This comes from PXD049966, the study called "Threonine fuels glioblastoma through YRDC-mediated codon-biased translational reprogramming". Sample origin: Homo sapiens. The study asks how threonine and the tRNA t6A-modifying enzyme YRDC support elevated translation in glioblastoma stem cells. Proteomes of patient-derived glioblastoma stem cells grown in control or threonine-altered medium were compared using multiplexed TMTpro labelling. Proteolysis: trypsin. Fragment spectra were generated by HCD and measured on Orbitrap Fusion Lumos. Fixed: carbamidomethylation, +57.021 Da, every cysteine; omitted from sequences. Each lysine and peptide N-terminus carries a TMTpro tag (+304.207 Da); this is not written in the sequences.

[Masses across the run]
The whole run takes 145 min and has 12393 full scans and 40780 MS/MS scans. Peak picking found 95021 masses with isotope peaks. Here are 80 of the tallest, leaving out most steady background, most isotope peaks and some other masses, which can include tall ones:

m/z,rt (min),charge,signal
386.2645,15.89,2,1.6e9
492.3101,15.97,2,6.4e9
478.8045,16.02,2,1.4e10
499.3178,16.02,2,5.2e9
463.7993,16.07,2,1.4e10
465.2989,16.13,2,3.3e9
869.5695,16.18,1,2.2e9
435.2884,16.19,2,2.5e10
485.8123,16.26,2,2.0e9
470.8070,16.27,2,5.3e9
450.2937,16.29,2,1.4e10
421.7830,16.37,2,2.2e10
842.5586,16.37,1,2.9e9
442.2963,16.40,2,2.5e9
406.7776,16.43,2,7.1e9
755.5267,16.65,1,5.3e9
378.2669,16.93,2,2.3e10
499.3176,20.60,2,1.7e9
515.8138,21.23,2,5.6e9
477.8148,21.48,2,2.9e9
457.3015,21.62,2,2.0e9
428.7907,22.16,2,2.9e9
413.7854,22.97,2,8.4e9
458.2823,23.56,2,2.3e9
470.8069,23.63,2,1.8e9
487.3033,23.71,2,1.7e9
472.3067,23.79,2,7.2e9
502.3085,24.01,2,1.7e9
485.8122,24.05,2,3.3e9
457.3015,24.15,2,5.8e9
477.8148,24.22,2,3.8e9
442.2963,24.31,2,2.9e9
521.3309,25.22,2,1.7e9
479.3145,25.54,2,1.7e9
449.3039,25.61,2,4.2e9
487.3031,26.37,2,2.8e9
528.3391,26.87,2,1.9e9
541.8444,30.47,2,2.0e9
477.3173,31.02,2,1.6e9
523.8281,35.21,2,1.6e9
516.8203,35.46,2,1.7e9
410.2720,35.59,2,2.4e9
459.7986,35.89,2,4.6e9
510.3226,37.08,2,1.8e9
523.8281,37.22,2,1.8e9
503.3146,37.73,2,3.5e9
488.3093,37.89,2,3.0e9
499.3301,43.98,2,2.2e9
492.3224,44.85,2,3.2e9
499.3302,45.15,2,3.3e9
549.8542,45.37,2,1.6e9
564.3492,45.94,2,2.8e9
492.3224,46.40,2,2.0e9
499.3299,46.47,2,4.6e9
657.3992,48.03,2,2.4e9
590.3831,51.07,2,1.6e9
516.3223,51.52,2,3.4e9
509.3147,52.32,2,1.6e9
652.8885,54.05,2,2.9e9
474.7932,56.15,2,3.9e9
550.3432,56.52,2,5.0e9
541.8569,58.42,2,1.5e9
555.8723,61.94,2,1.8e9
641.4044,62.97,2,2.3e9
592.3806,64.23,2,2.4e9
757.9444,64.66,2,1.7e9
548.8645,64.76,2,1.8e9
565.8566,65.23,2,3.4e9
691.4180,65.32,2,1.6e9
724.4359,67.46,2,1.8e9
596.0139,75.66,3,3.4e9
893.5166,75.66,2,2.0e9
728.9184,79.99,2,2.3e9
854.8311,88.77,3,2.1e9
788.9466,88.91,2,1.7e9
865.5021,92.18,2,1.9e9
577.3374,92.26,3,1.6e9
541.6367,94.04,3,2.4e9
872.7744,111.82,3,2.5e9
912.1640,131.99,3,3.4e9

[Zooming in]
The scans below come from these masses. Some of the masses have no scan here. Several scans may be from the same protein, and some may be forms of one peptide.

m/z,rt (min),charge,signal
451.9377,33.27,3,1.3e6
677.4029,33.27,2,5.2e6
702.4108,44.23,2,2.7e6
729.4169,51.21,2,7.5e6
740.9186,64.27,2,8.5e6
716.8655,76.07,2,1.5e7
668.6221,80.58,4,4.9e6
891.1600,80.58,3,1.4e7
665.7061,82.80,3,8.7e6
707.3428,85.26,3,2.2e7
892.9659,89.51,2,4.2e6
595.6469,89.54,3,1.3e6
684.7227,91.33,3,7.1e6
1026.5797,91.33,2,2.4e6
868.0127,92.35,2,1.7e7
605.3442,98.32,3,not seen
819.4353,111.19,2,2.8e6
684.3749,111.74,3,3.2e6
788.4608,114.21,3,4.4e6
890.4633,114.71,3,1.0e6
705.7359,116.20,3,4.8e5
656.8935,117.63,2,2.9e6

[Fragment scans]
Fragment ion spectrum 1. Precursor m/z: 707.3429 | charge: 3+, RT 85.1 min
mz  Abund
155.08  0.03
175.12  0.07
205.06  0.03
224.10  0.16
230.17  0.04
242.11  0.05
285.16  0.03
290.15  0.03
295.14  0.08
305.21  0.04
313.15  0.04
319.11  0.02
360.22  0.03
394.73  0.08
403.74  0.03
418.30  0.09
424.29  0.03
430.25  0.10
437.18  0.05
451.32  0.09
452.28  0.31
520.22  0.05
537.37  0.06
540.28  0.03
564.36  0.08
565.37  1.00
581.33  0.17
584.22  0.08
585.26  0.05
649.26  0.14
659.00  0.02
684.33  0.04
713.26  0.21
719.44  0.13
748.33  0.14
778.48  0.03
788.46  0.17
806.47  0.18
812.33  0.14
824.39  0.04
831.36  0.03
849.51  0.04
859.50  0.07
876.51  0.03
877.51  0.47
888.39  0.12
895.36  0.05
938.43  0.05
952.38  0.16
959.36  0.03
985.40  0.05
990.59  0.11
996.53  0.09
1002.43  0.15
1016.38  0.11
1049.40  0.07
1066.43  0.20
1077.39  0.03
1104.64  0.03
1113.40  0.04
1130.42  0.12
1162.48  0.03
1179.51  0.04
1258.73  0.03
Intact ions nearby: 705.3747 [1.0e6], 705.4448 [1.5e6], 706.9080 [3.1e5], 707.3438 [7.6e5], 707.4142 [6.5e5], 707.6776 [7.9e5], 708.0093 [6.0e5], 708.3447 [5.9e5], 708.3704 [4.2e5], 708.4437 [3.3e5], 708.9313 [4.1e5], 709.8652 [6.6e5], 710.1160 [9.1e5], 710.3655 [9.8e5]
Peak identities:
| m/z | ion |
|---|---|
| 175.12 | y(1)+ +R |
| 290.15 | y(2)+ +D |
| 584.22 | y(4)+ +MM[Dioxidation] |
| 713.26 | y(5)+ +E |
| 812.33 | y(6)+ +V |
| 959.36 | y(7)+ +M[Oxidation] |
| 1016.38 | y(8)+ +G |
| 1130.42 | y(9)+ +N |
| 452.28 | b(1)+ +F |
| 565.37 | b(2)+ +I |
| 719.44 | b(4)+ +PG |
| 806.47 | b(5)+ +S |
| 877.51 | b(6)+ +A |
| 990.59 | b(7)+ +L |
| 1104.64 | b(8)+ +N |
| 895.36 | y(7)-CH4SO+ |
| 952.38 | y(8)-CH4SO+ |
| 1066.43 | y(9)-CH4SO+ |
| 1113.40 | y(9)-NH3+ |
| 1179.51 | y(10)-CH4SO+ |
| 649.26 | y(11)-NH3++ |
| 788.46 | b(5)-H2O+ |
| 859.50 | b(6)-H2O+ |
| 424.29 | a(1)+ |
| 537.37 | a(2)+ |
| 778.48 | a(5)+ |
| 849.51 | a(6)+ |
| 155.08 | internal-PG |
| 205.06 | internal-GM[Oxidation] |
| 224.10 | internal-PGS-H2O |
| 242.11 | internal-PGS |
| 285.16 | internal-LNG |
| 313.15 | internal-PGSA |
| 319.11 | internal-NGM[Oxidation] |
| 540.28 | internal-PGSALN |
| 305.21 | whole tag |
Best candidate: FIPGSALNGM[Oxidation]VEMM[Dioxidation]DR
Chance of being right: 0.60
Lower-ranked matches: FIPGSALNGM[Oxidation]VEM[Dioxidation]MDR 0.25
The site of the modification is ambiguous.
Protein: Isoleucine--tRNA ligase, mitochondrial (IARS2, Q9NSE4)

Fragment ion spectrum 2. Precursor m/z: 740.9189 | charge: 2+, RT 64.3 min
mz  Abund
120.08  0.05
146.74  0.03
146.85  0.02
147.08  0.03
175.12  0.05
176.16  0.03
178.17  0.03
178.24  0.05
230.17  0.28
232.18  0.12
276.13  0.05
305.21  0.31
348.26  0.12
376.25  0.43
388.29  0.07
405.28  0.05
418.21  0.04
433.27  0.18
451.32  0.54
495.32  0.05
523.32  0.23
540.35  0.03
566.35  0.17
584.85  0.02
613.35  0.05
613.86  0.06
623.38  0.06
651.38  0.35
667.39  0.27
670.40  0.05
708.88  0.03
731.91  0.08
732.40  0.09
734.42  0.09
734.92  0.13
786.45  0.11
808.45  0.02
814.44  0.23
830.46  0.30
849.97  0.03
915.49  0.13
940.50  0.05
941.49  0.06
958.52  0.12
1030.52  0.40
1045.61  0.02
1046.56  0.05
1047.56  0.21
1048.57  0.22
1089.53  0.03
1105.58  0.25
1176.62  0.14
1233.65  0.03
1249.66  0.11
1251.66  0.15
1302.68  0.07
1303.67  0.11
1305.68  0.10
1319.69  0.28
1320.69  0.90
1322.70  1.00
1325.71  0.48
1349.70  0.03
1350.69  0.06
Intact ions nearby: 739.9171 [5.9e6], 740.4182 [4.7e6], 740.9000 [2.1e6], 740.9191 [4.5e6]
Peak identities:
| m/z | ion |
|---|---|
| 451.32 | y(1)+ +K |
| 566.35 | y(2)+ +D |
| 667.39 | y(3)+ +T |
| 830.46 | y(4)+ +Y |
| 958.52 | y(5)+ +Q |
| 1105.58 | y(6)+ +F |
| 376.25 | b(1)+ +A |
| 523.32 | b(2)+ +F |
| 651.38 | b(3)+ +Q |
| 814.44 | b(4)+ +Y |
| 915.49 | b(5)+ +T |
| 1030.52 | b(6)+ +D |
| 940.50 | y(5)-H2O+ |
| 941.49 | y(5)-NH3+ |
| 348.26 | a(1)+ |
| 495.32 | a(2)+ |
| 623.38 | a(3)+ |
| 786.45 | a(4)+ |
| 731.91 | precursor-H2O++ |
| 732.40 | precursor-NH3++ |
| 276.13 | internal-FQ |
| 120.08 | imm. F |
| 305.21 | whole tag |
Best candidate: AFQYTDK
Chance of being right: 0.99
Protein: Peroxiredoxin-4 (PRDX4, Q13162)

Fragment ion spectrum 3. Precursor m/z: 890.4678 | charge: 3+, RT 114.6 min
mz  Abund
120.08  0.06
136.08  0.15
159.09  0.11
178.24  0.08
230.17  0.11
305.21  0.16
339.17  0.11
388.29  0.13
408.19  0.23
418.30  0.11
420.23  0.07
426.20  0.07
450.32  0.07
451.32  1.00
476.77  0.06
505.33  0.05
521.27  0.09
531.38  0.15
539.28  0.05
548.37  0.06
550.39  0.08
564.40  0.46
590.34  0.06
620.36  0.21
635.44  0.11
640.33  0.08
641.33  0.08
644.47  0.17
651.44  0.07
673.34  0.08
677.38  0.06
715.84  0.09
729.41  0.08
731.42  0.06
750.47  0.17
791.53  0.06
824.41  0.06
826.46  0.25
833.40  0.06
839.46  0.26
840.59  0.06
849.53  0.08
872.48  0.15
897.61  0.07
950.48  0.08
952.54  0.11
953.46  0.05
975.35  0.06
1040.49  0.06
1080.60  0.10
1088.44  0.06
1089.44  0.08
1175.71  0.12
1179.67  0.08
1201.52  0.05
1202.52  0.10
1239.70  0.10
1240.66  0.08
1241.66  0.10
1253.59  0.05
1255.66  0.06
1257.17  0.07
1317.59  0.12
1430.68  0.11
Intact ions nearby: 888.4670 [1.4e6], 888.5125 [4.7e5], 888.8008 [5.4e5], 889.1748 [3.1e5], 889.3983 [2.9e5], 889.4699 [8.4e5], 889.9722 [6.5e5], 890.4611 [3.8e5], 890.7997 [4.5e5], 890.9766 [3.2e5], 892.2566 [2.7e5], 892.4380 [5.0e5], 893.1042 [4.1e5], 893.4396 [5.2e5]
Peak identities:
| m/z | ion |
|---|---|
| 451.32 | y(1)+ +K |
| 564.40 | y(2)+ +I |
| 791.53 | y(4)+ +NI |
| 1239.70 | y(8)+ |
| 505.33 | b(2)+ +SL |
| 620.36 | b(3)+ +D |
| 677.38 | b(4)+ +G |
| 824.41 | b(5)+ +M[Oxidation] |
| 953.46 | b(6)+ +E |
| 1040.49 | b(7)+ +S |
| 1317.59 | b(9)+ +YN |
| 1430.68 | b(10)+ +L |
| 1175.71 | y(8)-CH4SO+ |
| 1253.59 | b(9)-CH4SO+ |
| 120.08 | imm. F |
| 136.08 | imm. Y |
| 305.21 | whole tag |
Best candidate: SLDGM[Oxidation]ESYNLPFGM[Oxidation]NIIK
Chance of being right: 0.99
Protein: Solute carrier family 23 member 2 (SLC23A2, Q9UGH3)

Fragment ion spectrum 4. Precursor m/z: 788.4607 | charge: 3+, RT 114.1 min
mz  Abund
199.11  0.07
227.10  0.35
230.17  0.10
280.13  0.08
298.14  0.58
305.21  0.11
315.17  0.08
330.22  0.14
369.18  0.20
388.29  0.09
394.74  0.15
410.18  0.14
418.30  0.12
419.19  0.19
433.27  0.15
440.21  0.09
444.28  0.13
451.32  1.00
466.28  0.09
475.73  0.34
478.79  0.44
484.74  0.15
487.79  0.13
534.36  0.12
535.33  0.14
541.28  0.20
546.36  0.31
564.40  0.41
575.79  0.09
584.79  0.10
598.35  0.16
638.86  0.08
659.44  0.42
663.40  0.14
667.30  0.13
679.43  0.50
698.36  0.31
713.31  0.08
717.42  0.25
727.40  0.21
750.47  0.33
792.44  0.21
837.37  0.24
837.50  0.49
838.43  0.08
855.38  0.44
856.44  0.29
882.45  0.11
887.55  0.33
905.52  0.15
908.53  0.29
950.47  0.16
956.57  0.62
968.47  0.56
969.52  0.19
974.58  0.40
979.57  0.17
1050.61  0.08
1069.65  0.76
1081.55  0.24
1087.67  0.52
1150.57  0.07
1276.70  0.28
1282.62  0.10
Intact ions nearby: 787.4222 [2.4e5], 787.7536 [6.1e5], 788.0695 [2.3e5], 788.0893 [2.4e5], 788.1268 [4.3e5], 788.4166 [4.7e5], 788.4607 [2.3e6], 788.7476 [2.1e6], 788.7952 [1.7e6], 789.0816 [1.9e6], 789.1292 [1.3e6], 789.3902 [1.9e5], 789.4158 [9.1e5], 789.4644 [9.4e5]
Peak identities:
| m/z | ion |
|---|---|
| 451.32 | y(1)+ +K |
| 564.40 | y(2)+ +L |
| 679.43 | y(3)+ +D |
| 750.47 | y(4)+ +A |
| 837.50 | y(5)+ +S |
| 908.53 | y(6)+ +A |
| 979.57 | y(7)+ +A |
| 1050.61 | y(8)+ +A |
| 1276.70 | y(10)+ +PE |
| 638.86 | y(10)++ |
| 433.27 | b(1)+ +Q |
| 546.36 | b(2)+ +I |
| 659.44 | b(3)+ +I |
| 887.55 | b(5)+ +EV |
| 974.58 | b(6)+ +S |
| 1087.67 | b(7)+ +L |
| 956.57 | b(6)-H2O+ |
| 1069.65 | b(7)-H2O+ |
| 199.11 | internal-PE-CO |
| 227.10 | internal-PE |
| 280.13 | internal-PEA-H2O |
| 298.14 | internal-PEA |
| 369.18 | internal-PEAA |
| 440.21 | internal-PEAAA |
| 305.21 | whole tag |
Best candidate: QIIEVSLPEAAASADLK
Chance of being right: 0.99
Protein: TRPM8 channel-associated factor 1 (TCAF1, Q9Y4C2)
Likely interfering peptide: CSDSTLLSNLLEEM[Oxidation]K/3 at m/z 788.75, with y(2)+ 598.35, b(3)+ 667.30, y(3)+ 727.40, b(5)+ 855.38, y(4)+ 856.44, b(6)+ 968.47, y(5)+ 969.52, b(7)+ 1081.55, b(9)+ 1282.62

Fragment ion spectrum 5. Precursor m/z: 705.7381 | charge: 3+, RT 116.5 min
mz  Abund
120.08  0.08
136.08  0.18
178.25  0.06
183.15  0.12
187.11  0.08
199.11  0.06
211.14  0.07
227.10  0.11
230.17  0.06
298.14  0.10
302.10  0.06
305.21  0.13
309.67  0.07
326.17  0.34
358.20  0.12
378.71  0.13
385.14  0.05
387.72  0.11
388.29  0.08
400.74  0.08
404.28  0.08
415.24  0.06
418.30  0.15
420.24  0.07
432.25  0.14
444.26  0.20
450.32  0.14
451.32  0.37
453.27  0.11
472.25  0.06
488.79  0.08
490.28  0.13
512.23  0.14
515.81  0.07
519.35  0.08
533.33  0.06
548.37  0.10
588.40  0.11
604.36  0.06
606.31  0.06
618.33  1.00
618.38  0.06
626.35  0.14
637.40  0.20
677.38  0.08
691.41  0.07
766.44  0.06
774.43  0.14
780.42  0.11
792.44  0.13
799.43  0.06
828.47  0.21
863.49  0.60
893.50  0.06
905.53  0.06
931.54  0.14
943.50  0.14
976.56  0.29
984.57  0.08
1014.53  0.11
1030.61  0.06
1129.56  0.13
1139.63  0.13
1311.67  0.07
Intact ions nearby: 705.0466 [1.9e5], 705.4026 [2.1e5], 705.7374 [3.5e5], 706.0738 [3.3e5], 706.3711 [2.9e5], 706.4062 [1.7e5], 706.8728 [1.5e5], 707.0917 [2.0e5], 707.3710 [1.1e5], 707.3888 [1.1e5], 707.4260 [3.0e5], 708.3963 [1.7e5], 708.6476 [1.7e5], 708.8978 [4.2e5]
Peak identities:
| m/z | ion |
|---|---|
| 451.32 | y(1)+ +K |
| 637.40 | y(2)+ +W |
| 766.44 | y(3)+ +E |
| 863.49 | y(4)+ +P |
| 432.25 | y(4)++ |
| 533.33 | b(2)+ +EV |
| 604.36 | b(3)+ +A |
| 792.44 | b(5)+ +TS |
| 905.53 | b(6)+ +L |
| 976.56 | b(7)+ +A |
| 1139.63 | b(8)+ +Y |
| 774.43 | b(5)-H2O+ |
| 136.08 | imm. Y |
| 305.21 | whole tag |
Best candidate: EVATSLAYLPEWK
Chance of being right: 0.98
Protein: TRPM8 channel-associated factor 1 (TCAF1, Q9Y4C2)

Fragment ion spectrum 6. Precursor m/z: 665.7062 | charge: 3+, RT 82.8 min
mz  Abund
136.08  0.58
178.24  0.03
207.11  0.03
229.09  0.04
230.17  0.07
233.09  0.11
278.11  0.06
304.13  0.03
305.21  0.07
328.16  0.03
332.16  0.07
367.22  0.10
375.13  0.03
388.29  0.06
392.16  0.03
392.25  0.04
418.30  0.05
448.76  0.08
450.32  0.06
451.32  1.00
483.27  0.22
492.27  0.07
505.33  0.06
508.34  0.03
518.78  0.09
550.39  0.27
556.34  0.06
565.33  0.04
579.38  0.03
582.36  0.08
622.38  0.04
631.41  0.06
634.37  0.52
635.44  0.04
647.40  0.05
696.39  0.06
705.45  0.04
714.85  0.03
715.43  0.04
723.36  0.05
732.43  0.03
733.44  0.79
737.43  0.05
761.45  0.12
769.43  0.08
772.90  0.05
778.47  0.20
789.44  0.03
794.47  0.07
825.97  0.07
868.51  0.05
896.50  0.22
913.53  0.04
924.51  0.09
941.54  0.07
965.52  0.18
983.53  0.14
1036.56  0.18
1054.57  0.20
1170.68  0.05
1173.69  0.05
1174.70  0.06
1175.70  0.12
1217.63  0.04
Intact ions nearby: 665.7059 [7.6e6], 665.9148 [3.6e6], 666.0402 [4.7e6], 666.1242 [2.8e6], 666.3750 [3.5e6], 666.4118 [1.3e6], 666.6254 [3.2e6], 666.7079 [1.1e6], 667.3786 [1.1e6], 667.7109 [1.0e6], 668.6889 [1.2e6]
Peak identities:
| m/z | ion |
|---|---|
| 451.32 | y(1)+ +K |
| 550.39 | y(2)+ +V |
| 778.47 | y(4)+ +NN |
| 941.54 | y(5)+ +Y |
| 392.25 | b(1)+ +S |
| 505.33 | b(2)+ +I |
| 634.37 | b(3)+ +E |
| 733.44 | b(4)+ +V |
| 896.50 | b(5)+ +Y |
| 983.53 | b(6)+ +S |
| 1054.57 | b(7)+ +A |
| 1217.63 | b(8)+ +Y |
| 647.40 | y(3)-NH3+ |
| 761.45 | y(4)-NH3+ |
| 924.51 | y(5)-NH3+ |
| 715.43 | b(4)-H2O+ |
| 965.52 | b(6)-H2O+ |
| 1036.56 | b(7)-H2O+ |
| 705.45 | a(4)+ |
| 868.51 | a(5)+ |
| 229.09 | internal-NN |
| 278.11 | internal-YN |
| 328.16 | internal-NNV |
| 392.16 | internal-YNN |
| 136.08 | imm. Y |
| 305.21 | whole tag |
Best candidate: SIEVYSAYNNVK
Chance of being right: 0.99
Protein: ATPase WRNIP1 (WRNIP1, Q96S55)

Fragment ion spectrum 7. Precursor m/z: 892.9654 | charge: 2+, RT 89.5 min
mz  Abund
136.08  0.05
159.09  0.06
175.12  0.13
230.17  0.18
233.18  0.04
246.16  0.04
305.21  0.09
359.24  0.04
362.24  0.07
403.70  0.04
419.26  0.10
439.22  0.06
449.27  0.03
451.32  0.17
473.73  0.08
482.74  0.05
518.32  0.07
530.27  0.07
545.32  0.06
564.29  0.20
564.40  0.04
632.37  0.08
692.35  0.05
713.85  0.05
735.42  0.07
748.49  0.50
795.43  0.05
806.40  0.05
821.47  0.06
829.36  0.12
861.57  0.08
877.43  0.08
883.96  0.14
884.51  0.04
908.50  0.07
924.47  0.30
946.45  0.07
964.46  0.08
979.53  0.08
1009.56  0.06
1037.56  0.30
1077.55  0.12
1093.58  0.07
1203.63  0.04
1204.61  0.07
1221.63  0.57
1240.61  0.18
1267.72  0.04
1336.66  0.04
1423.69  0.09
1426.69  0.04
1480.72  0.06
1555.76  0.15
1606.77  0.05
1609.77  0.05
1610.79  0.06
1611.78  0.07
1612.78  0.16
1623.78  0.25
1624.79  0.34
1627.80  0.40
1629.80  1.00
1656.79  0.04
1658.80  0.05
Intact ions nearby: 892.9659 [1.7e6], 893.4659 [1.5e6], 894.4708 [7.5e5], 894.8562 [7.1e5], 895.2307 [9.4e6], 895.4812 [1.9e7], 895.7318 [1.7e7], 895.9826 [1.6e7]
Peak identities:
| m/z | ion |
|---|---|
| 175.12 | y(1)+ +R |
| 246.16 | y(2)+ +A |
| 359.24 | y(3)+ +L |
| 545.32 | y(4)+ +W |
| 821.47 | y(6)+ +LY |
| 908.50 | y(7)+ +S |
| 979.53 | y(8)+ +A |
| 1093.58 | y(9)+ +N |
| 1221.63 | y(10)+ +Q |
| 1336.66 | y(11)+ +D |
| 1423.69 | y(12)+ +S |
| 362.24 | b(1)+ +G |
| 449.27 | b(2)+ +S |
| 564.29 | b(3)+ +D |
| 692.35 | b(4)+ +Q |
| 806.40 | b(5)+ +N |
| 877.43 | b(6)+ +A |
| 964.46 | b(7)+ +S |
| 1077.55 | b(8)+ +L |
| 1240.61 | b(9)+ +Y |
| 1426.69 | b(10)+ +W |
| 1203.63 | y(10)-H2O+ |
| 1204.61 | y(10)-NH3+ |
| 946.45 | b(7)-H2O+ |
| 883.96 | precursor-H2O++ |
| 136.08 | imm. Y |
| 159.09 | imm. W |
| 305.21 | whole tag |
Best candidate: GSDQNASLYWLAR
Chance of being right: 0.99
Protein: ATPase WRNIP1 (WRNIP1, Q96S55)

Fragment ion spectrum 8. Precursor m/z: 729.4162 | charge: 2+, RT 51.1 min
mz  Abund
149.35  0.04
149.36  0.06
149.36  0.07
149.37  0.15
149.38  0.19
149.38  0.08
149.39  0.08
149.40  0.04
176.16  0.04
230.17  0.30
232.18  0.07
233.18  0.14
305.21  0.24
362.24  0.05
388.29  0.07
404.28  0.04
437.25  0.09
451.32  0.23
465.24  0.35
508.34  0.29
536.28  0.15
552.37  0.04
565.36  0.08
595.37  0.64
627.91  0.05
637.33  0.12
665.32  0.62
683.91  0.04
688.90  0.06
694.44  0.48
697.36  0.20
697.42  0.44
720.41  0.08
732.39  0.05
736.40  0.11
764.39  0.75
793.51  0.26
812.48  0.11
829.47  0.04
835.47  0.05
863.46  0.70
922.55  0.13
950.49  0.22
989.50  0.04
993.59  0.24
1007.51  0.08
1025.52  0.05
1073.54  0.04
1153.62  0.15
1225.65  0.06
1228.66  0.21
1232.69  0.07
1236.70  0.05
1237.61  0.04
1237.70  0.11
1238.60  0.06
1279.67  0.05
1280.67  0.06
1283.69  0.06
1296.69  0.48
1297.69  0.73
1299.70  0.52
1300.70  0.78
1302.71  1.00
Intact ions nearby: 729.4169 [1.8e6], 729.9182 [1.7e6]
Peak identities:
| m/z | ion |
|---|---|
| 451.32 | y(1)+ +K |
| 508.34 | y(2)+ +G |
| 595.37 | y(3)+ +S |
| 694.44 | y(4)+ +V |
| 793.51 | y(5)+ +V |
| 922.55 | y(6)+ +E |
| 993.59 | y(7)+ +A |
| 465.24 | b(1)+ +C |
| 536.28 | b(2)+ +A |
| 665.32 | b(3)+ +E |
| 764.39 | b(4)+ +V |
| 863.46 | b(5)+ +V |
| 950.49 | b(6)+ +S |
| 1007.51 | b(7)+ +G |
| 989.50 | b(7)-H2O+ |
| 437.25 | a(1)+ |
| 637.33 | a(3)+ |
| 736.40 | a(4)+ |
| 835.47 | a(5)+ |
| 720.41 | precursor-H2O++ |
| 305.21 | whole tag |
Best candidate: CAEVVSGK
Chance of being right: 0.99
Protein: Isoleucine--tRNA ligase, mitochondrial (IARS2, Q9NSE4)

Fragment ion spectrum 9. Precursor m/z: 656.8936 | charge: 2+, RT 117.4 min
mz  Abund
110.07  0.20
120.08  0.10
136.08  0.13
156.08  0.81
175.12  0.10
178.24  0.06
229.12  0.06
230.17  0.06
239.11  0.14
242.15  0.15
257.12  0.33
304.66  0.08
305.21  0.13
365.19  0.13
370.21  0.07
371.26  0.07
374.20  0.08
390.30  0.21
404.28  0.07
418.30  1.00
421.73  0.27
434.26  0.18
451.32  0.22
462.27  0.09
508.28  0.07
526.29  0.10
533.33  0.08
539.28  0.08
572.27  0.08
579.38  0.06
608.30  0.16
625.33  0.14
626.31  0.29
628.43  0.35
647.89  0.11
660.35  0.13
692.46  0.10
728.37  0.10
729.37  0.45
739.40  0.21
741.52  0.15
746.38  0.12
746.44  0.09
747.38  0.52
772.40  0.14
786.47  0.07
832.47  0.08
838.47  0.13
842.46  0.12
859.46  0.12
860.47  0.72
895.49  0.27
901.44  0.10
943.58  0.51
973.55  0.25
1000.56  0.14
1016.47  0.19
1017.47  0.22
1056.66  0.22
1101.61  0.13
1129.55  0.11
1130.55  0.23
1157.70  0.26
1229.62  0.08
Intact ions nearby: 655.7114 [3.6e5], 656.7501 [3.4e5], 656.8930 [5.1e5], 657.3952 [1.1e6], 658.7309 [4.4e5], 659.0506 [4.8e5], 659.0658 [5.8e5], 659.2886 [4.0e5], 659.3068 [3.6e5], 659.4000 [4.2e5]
Peak identities:
| m/z | ion |
|---|---|
| 156.08 | y(1)+ +H |
| 257.12 | y(2)+ +T |
| 370.21 | y(3)+ +L |
| 572.27 | y(5)+ +SD |
| 895.49 | y(8)+ +PLL |
| 418.30 | b(1)+ +I |
| 628.43 | b(3)+ +PL |
| 741.52 | b(4)+ +L |
| 943.58 | b(6)+ +SD |
| 1056.66 | b(7)+ +L |
| 1157.70 | b(8)+ +T |
| 239.11 | y(2)-H2O+ |
| 390.30 | a(1)+ |
| 647.89 | precursor-H2O++ |
| 526.29 | internal-PLLSD |
| 110.07 | imm. H |
| 305.21 | whole tag |
Best candidate: IPLLSDLTH
Chance of being right: 0.99
Protein: Peroxiredoxin-4 (PRDX4, Q13162)

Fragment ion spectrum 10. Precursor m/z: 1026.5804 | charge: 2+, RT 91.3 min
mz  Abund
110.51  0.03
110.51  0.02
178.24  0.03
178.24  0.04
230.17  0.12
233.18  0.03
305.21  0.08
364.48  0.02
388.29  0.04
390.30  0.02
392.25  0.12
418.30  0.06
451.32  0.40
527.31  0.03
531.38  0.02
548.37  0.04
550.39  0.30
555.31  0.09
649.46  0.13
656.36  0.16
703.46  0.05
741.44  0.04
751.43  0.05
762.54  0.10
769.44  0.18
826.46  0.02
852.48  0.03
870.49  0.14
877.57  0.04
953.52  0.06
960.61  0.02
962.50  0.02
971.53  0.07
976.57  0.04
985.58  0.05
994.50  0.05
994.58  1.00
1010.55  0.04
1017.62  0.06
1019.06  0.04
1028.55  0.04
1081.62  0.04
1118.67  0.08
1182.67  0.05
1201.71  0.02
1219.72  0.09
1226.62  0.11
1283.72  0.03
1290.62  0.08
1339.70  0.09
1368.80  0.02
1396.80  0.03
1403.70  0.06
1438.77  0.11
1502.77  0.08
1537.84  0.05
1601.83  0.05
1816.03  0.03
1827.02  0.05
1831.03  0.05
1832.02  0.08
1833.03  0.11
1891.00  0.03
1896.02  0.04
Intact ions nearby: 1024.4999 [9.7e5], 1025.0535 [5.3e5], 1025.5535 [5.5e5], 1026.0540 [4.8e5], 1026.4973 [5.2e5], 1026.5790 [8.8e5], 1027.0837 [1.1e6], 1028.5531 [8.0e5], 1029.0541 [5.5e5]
Peak identities:
| m/z | ion |
|---|---|
| 451.32 | y(1)+ +K |
| 550.39 | y(2)+ +V |
| 649.46 | y(3)+ +V |
| 762.54 | y(4)+ +L |
| 877.57 | y(5)+ +D |
| 1081.62 | y(7)+ +GM[Oxidation] |
| 1182.67 | y(8)+ +T |
| 1283.72 | y(9)+ +T |
| 1396.80 | y(10)+ +L |
| 392.25 | b(1)+ +S |
| 555.31 | b(2)+ +Y |
| 656.36 | b(3)+ +T |
| 769.44 | b(4)+ +L |
| 870.49 | b(5)+ +T |
| 971.53 | b(6)+ +T |
| 1028.55 | b(7)+ +G |
| 1290.62 | b(9)+ +M[Oxidation]D |
| 1403.70 | b(10)+ +L |
| 1502.77 | b(11)+ +V |
| 1601.83 | b(12)+ +V |
| 960.61 | y(6)-CH4SO+ |
| 1017.62 | y(7)-CH4SO+ |
| 1118.67 | y(8)-CH4SO+ |
| 1219.72 | y(9)-CH4SO+ |
| 751.43 | b(4)-H2O+ |
| 852.48 | b(5)-H2O+ |
| 953.52 | b(6)-H2O+ |
| 1010.55 | b(7)-H2O+ |
| 1226.62 | b(9)-CH4SO+ |
| 1339.70 | b(10)-CH4SO+ |
| 1438.77 | b(11)-CH4SO+ |
| 1537.84 | b(12)-CH4SO+ |
| 527.31 | a(2)+ |
| 741.44 | a(4)+ |
| 994.58 | precursor-CH4SO++ |
| 305.21 | whole tag |
Best candidate: SYTLTTGM[Oxidation]DLVVK
Chance of being right: 0.99
Protein: Intraflagellar transport protein 27 homolog (IFT27, Q9BW83)

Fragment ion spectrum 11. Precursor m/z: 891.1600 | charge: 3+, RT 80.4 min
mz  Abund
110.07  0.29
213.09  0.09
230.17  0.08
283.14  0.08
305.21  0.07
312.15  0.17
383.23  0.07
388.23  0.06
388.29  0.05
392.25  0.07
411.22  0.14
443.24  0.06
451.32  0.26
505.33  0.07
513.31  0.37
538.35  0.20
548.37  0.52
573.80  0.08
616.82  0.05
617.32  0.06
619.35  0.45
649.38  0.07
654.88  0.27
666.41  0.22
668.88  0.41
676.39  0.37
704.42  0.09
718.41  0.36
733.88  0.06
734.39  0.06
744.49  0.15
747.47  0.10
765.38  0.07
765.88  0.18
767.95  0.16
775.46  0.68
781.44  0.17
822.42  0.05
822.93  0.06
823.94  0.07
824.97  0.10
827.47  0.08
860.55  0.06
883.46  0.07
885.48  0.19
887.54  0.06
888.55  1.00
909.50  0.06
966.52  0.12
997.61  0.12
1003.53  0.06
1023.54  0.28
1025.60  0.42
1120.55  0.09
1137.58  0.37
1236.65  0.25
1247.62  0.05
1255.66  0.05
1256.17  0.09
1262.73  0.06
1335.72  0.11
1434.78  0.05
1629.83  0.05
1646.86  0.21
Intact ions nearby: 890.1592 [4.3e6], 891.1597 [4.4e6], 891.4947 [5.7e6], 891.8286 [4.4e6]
Peak identities:
| m/z | ion |
|---|---|
| 451.32 | y(1)+ +K |
| 538.35 | y(2)+ +S |
| 666.41 | y(3)+ +Q |
| 781.44 | y(4)+ +D |
| 909.50 | y(5)+ +Q |
| 966.52 | y(6)+ +G |
| 1023.54 | y(7)+ +G |
| 1137.58 | y(8)+ +N |
| 1236.65 | y(9)+ +V |
| 1335.72 | y(10)+ +V |
| 1434.78 | y(11)+ +V |
| 1646.86 | y(13)+ +PD |
| 823.94 | y(13)++ |
| 392.25 | b(1)+ +S |
| 505.33 | b(2)+ +L |
| 676.39 | b(4)+ +GN |
| 775.46 | b(5)+ +V |
| 888.55 | b(6)+ +I |
| 1025.60 | b(7)+ +H |
| 513.31 | b(7)++ |
| 619.35 | b(9)++ +PD |
| 668.88 | b(10)++ +V |
| 718.41 | b(11)++ +V |
| 767.95 | b(12)++ +V |
| 824.97 | b(13)++ +N |
| 1003.53 | b(17)++ |
| 649.38 | y(3)-NH3+ |
| 1120.55 | y(8)-NH3+ |
| 1629.83 | y(13)-NH3+ |
| 883.46 | y(14)-H2O++ |
| 747.47 | a(5)+ |
| 860.55 | a(6)+ |
| 997.61 | a(7)+ |
| 885.48 | precursor-NH3+++ |
| 213.09 | internal-PD |
| 312.15 | internal-PDV |
| 411.22 | internal-PDVV |
| 110.07 | imm. H |
| 305.21 | whole tag |
Best candidate: SLGNVIHPDVVVNGGQDQSK
Chance of being right: 0.99
Protein: Isoleucine--tRNA ligase, mitochondrial (IARS2, Q9NSE4)

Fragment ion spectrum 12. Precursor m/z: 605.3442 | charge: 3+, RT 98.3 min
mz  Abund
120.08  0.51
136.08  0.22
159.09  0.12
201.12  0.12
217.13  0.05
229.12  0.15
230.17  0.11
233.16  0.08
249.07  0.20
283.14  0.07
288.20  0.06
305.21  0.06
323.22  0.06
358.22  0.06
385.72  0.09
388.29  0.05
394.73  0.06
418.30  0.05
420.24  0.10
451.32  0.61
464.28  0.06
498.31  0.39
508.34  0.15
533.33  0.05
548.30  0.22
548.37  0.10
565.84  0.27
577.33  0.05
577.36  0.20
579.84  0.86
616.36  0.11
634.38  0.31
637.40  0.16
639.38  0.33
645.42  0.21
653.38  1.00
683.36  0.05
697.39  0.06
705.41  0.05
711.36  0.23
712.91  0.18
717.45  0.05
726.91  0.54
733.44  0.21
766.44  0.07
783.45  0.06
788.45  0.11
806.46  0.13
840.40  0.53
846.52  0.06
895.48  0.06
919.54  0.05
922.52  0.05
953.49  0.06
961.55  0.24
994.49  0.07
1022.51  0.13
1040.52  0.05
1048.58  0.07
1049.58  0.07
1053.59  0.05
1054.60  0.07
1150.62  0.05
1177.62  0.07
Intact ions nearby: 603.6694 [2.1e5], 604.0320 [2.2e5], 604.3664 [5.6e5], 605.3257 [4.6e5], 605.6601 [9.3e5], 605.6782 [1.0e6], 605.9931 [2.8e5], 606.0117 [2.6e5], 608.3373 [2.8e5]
Peak identities:
| m/z | ion |
|---|---|
| 451.32 | y(1)+ +K |
| 637.40 | y(2)+ +W |
| 766.44 | y(3)+ +E |
| 895.48 | y(4)+ +E |
| 418.30 | b(1)+ +L |
| 705.41 | b(4)+ +GET |
| 806.46 | b(5)+ +T |
| 919.54 | b(6)+ +L |
| 1048.58 | b(7)+ +E |
| 1177.62 | b(8)+ +E |
| 788.45 | b(5)-H2O+ |
| 159.09 | imm. W |
| 305.21 | whole tag |
| 1049.58 | b(7)+ isotope |
Best candidate: LGETTLEEWK
Chance of being right: 0.90
Protein: TRPM8 channel-associated factor 1 (TCAF1, Q9Y4C2)

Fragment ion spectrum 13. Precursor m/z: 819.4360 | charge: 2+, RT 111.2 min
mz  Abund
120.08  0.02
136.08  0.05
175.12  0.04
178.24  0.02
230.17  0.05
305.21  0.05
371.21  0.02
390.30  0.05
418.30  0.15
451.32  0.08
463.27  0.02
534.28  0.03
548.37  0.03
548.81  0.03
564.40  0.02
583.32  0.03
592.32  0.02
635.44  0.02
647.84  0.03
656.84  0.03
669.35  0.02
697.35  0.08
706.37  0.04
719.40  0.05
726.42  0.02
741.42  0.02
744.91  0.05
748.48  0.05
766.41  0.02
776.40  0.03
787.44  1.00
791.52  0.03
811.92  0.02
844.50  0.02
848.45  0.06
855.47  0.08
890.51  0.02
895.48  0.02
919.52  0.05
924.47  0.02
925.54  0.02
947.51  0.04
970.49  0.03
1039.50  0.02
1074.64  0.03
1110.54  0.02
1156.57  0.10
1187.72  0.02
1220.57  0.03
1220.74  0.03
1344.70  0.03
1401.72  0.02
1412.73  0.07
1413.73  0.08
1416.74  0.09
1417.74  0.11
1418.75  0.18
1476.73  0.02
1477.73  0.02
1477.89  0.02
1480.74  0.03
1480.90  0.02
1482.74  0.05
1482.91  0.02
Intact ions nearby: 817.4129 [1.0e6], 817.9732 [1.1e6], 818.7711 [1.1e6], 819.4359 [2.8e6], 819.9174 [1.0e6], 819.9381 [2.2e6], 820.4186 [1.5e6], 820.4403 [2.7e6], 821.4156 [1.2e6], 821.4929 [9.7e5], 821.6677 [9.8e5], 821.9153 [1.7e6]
Peak identities:
| m/z | ion |
|---|---|
| 175.12 | y(1)+ +R |
| 1220.57 | y(10)+ |
| 418.30 | b(1)+ +L |
| 719.40 | b(3)+ +WD |
| 848.45 | b(4)+ +E |
| 947.51 | b(5)+ +V |
| 726.42 | y(7)-CH4SO+ |
| 855.47 | y(8)-CH4SO+ |
| 970.49 | y(9)-CH4SO+ |
| 1156.57 | y(10)-CH4SO+ |
| 390.30 | a(1)+ |
| 919.52 | a(5)+ |
| 787.44 | precursor-CH4SO++ |
| 305.21 | whole tag |
Best candidate: LWDEVM[Oxidation]QAVAR
Chance of being right: 0.90
Protein: TRPM8 channel-associated factor 1 (TCAF1, Q9Y4C2)

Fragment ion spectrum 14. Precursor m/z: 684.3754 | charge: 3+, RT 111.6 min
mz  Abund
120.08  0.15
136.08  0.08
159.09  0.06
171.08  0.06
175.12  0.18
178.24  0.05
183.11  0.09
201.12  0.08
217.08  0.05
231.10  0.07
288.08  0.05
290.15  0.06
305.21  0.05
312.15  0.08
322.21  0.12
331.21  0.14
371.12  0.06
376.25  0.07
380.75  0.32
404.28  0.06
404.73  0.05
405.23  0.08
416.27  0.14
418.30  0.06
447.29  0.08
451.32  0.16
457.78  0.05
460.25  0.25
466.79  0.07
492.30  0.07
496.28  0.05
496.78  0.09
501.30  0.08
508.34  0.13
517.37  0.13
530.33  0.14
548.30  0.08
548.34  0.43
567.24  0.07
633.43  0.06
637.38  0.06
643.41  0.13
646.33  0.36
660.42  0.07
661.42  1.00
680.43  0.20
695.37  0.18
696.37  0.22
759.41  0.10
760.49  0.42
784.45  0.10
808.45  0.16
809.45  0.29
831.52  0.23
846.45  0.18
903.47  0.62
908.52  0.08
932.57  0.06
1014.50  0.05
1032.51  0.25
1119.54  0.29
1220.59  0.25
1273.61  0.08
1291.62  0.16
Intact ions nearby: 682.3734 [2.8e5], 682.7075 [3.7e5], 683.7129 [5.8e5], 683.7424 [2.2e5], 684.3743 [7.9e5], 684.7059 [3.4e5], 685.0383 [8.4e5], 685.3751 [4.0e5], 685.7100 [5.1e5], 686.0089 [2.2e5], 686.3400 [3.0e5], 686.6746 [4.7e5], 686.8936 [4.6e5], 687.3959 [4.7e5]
Peak identities:
| m/z | ion |
|---|---|
| 175.12 | y(1)+ +R |
| 290.15 | y(2)+ +D |
| 460.25 | y(4)+ +GL |
| 646.33 | y(5)+ +W |
| 759.41 | y(6)+ +L |
| 846.45 | y(7)+ +S |
| 903.47 | y(8)+ +G |
| 1032.51 | y(9)+ +E |
| 1119.54 | y(10)+ +S |
| 1220.59 | y(11)+ +T |
| 1291.62 | y(12)+ +A |
| 376.25 | b(1)+ +A |
| 447.29 | b(2)+ +A |
| 548.34 | b(3)+ +T |
| 661.42 | b(4)+ +I |
| 760.49 | b(5)+ +V |
| 831.52 | b(6)+ +A |
| 932.57 | b(7)+ +T |
| 1014.50 | y(9)-H2O+ |
| 1273.61 | y(12)-H2O+ |
| 530.33 | b(3)-H2O+ |
| 643.41 | b(4)-H2O+ |
| 633.43 | a(4)+ |
| 183.11 | internal-SL-H2O |
| 201.12 | internal-SL |
| 217.08 | internal-SE |
| 159.09 | imm. W |
| 305.21 | whole tag |
Best candidate: AATIVATSEGSLWGLDR
Chance of being right: 0.99
Protein: cAMP-dependent protein kinase type II-alpha regulatory subunit (PRKAR2A, P13861)

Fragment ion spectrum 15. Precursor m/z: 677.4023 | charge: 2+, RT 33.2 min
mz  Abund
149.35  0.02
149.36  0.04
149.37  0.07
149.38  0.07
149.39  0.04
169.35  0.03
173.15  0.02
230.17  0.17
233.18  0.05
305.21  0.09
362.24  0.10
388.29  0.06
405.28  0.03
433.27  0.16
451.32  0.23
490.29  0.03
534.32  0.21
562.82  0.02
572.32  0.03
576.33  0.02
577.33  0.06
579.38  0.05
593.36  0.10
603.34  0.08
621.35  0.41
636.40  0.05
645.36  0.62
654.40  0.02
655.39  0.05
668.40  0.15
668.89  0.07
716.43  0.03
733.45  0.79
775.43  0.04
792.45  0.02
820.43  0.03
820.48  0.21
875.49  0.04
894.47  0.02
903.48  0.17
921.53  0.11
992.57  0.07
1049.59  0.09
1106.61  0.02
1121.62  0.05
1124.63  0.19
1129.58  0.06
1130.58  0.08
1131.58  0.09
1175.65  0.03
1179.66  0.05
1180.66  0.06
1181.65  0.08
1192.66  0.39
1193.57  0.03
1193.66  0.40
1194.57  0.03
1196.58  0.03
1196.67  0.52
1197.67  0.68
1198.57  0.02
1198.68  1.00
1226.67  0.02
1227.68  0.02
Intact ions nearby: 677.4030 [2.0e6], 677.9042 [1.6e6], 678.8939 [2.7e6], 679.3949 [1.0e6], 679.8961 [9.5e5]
Peak identities:
| m/z | ion |
|---|---|
| 451.32 | y(1)+ +K |
| 579.38 | y(2)+ +Q |
| 636.40 | y(3)+ +G |
| 733.45 | y(4)+ +P |
| 820.48 | y(5)+ +S |
| 921.53 | y(6)+ +T |
| 992.57 | y(7)+ +A |
| 362.24 | b(1)+ +G |
| 433.27 | b(2)+ +A |
| 534.32 | b(3)+ +T |
| 621.35 | b(4)+ +S |
| 775.43 | b(6)+ +PG |
| 903.48 | b(7)+ +Q |
| 716.43 | y(4)-NH3+ |
| 603.34 | b(4)-H2O+ |
| 405.28 | a(2)+ |
| 593.36 | a(4)+ |
| 875.49 | a(7)+ |
| 668.40 | precursor-H2O++ |
| 668.89 | precursor-NH3++ |
| 305.21 | whole tag |
Best candidate: GATSPGQK
Chance of being right: 0.99
Protein: WD repeat-containing protein 43 (WDR43, Q15061)

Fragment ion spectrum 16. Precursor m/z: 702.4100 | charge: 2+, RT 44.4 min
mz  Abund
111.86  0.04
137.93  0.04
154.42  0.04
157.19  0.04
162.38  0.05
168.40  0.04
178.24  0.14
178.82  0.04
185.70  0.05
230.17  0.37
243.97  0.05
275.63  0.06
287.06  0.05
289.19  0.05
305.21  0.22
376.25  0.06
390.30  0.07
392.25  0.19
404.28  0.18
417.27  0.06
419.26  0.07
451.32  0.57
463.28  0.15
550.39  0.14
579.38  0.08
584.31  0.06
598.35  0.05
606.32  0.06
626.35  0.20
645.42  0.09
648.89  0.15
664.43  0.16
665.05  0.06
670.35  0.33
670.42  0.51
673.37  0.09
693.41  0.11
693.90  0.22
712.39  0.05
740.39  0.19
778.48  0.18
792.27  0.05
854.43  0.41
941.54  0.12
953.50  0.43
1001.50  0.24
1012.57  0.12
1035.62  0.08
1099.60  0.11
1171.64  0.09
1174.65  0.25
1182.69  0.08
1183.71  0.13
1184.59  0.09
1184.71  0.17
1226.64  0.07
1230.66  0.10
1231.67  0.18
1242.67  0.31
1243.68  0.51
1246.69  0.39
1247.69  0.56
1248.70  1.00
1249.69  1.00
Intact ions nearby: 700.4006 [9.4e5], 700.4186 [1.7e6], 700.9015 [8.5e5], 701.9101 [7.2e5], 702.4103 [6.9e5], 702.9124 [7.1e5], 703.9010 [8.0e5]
Relative to scan 6, this peptide measures about 591.29 Da lighter. The peaks in common include scan 6's b(1)+, y(1)+, y(2)+, y(4)+ and y(5)+. Moved by the same mass: that scan's b(7)+ to 463.28 (b(2)+ here), b(8)+ to 626.35 (b(3)+ here).
Peak identities:
| m/z | ion |
|---|---|
| 451.32 | y(1)+ +K |
| 550.39 | y(2)+ +V |
| 664.43 | y(3)+ +N |
| 778.48 | y(4)+ +N |
| 941.54 | y(5)+ +Y |
| 1012.57 | y(6)+ +A |
| 392.25 | b(1)+ +S |
| 463.28 | b(2)+ +A |
| 626.35 | b(3)+ +Y |
| 740.39 | b(4)+ +N |
| 854.43 | b(5)+ +N |
| 953.50 | b(6)+ +V |
| 598.35 | a(3)+ |
| 712.39 | a(4)+ |
| 693.41 | precursor-H2O++ |
| 693.90 | precursor-NH3++ |
| 305.21 | whole tag |
Best candidate: SAYNNVK
Chance of being right: 0.99
Protein: ATPase WRNIP1 (WRNIP1, Q96S55)

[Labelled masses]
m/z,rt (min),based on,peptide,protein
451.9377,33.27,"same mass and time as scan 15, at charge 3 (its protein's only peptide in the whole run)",GATSPGQK,WDR43 (rests on one peptide)
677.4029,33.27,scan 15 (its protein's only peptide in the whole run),GATSPGQK,WDR43 (rests on one peptide)
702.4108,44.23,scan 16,SAYNNVK,WRNIP1
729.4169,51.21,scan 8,CAEVVSGK,IARS2
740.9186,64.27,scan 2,AFQYTDK,PRDX4
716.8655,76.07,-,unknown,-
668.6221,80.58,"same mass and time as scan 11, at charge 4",SLGNVIHPDVVVNGGQDQSK,IARS2
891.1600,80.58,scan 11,SLGNVIHPDVVVNGGQDQSK,IARS2
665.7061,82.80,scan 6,SIEVYSAYNNVK,WRNIP1
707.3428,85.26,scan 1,FIPGSALNGM[Oxidation]VEMM[Dioxidation]DR (site uncertain),IARS2
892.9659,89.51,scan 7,GSDQNASLYWLAR,WRNIP1
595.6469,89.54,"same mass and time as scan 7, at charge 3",GSDQNASLYWLAR,WRNIP1
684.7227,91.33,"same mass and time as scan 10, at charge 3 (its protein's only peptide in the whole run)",SYTLTTGM[Oxidation]DLVVK,IFT27 (rests on one peptide)
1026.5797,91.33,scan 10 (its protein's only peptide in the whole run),SYTLTTGM[Oxidation]DLVVK,IFT27 (rests on one peptide)
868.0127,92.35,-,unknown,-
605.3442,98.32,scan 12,LGETTLEEWK,TCAF1
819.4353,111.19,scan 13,LWDEVM[Oxidation]QAVAR,TCAF1
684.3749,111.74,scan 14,AATIVATSEGSLWGLDR,PRKAR2A
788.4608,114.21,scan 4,QIIEVSLPEAAASADLK,TCAF1
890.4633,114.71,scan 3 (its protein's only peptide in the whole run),SLDGM[Oxidation]ESYNLPFGM[Oxidation]NIIK,SLC23A2 (rests on one peptide)
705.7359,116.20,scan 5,EVATSLAYLPEWK,TCAF1
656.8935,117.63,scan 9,IPLLSDLTH,PRDX4

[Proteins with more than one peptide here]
- Scans 1, 8 and 11: 3 peptides of Isoleucine--tRNA ligase, mitochondrial (IARS2, Q9NSE4). These scans cover residues 501-516, 668-687 and 1005-1012 of its 1012 residues.
- Scans 2 and 9: 2 peptides of Peroxiredoxin-4 (PRDX4, Q13162). These scans cover residues 174-182 and 234-240 of its 271 residues.
- Scans 4, 5, 12 and 13: 4 peptides of TRPM8 channel-associated factor 1 (TCAF1, Q9Y4C2). These scans cover residues 555-571, 642-651, 690-700 and 895-907 of its 921 residues.
- Scans 6, 7 and 16: 3 peptides of ATPase WRNIP1 (WRNIP1, Q96S55). These scans cover residues 512-524 and 590-601 of its 665 residues.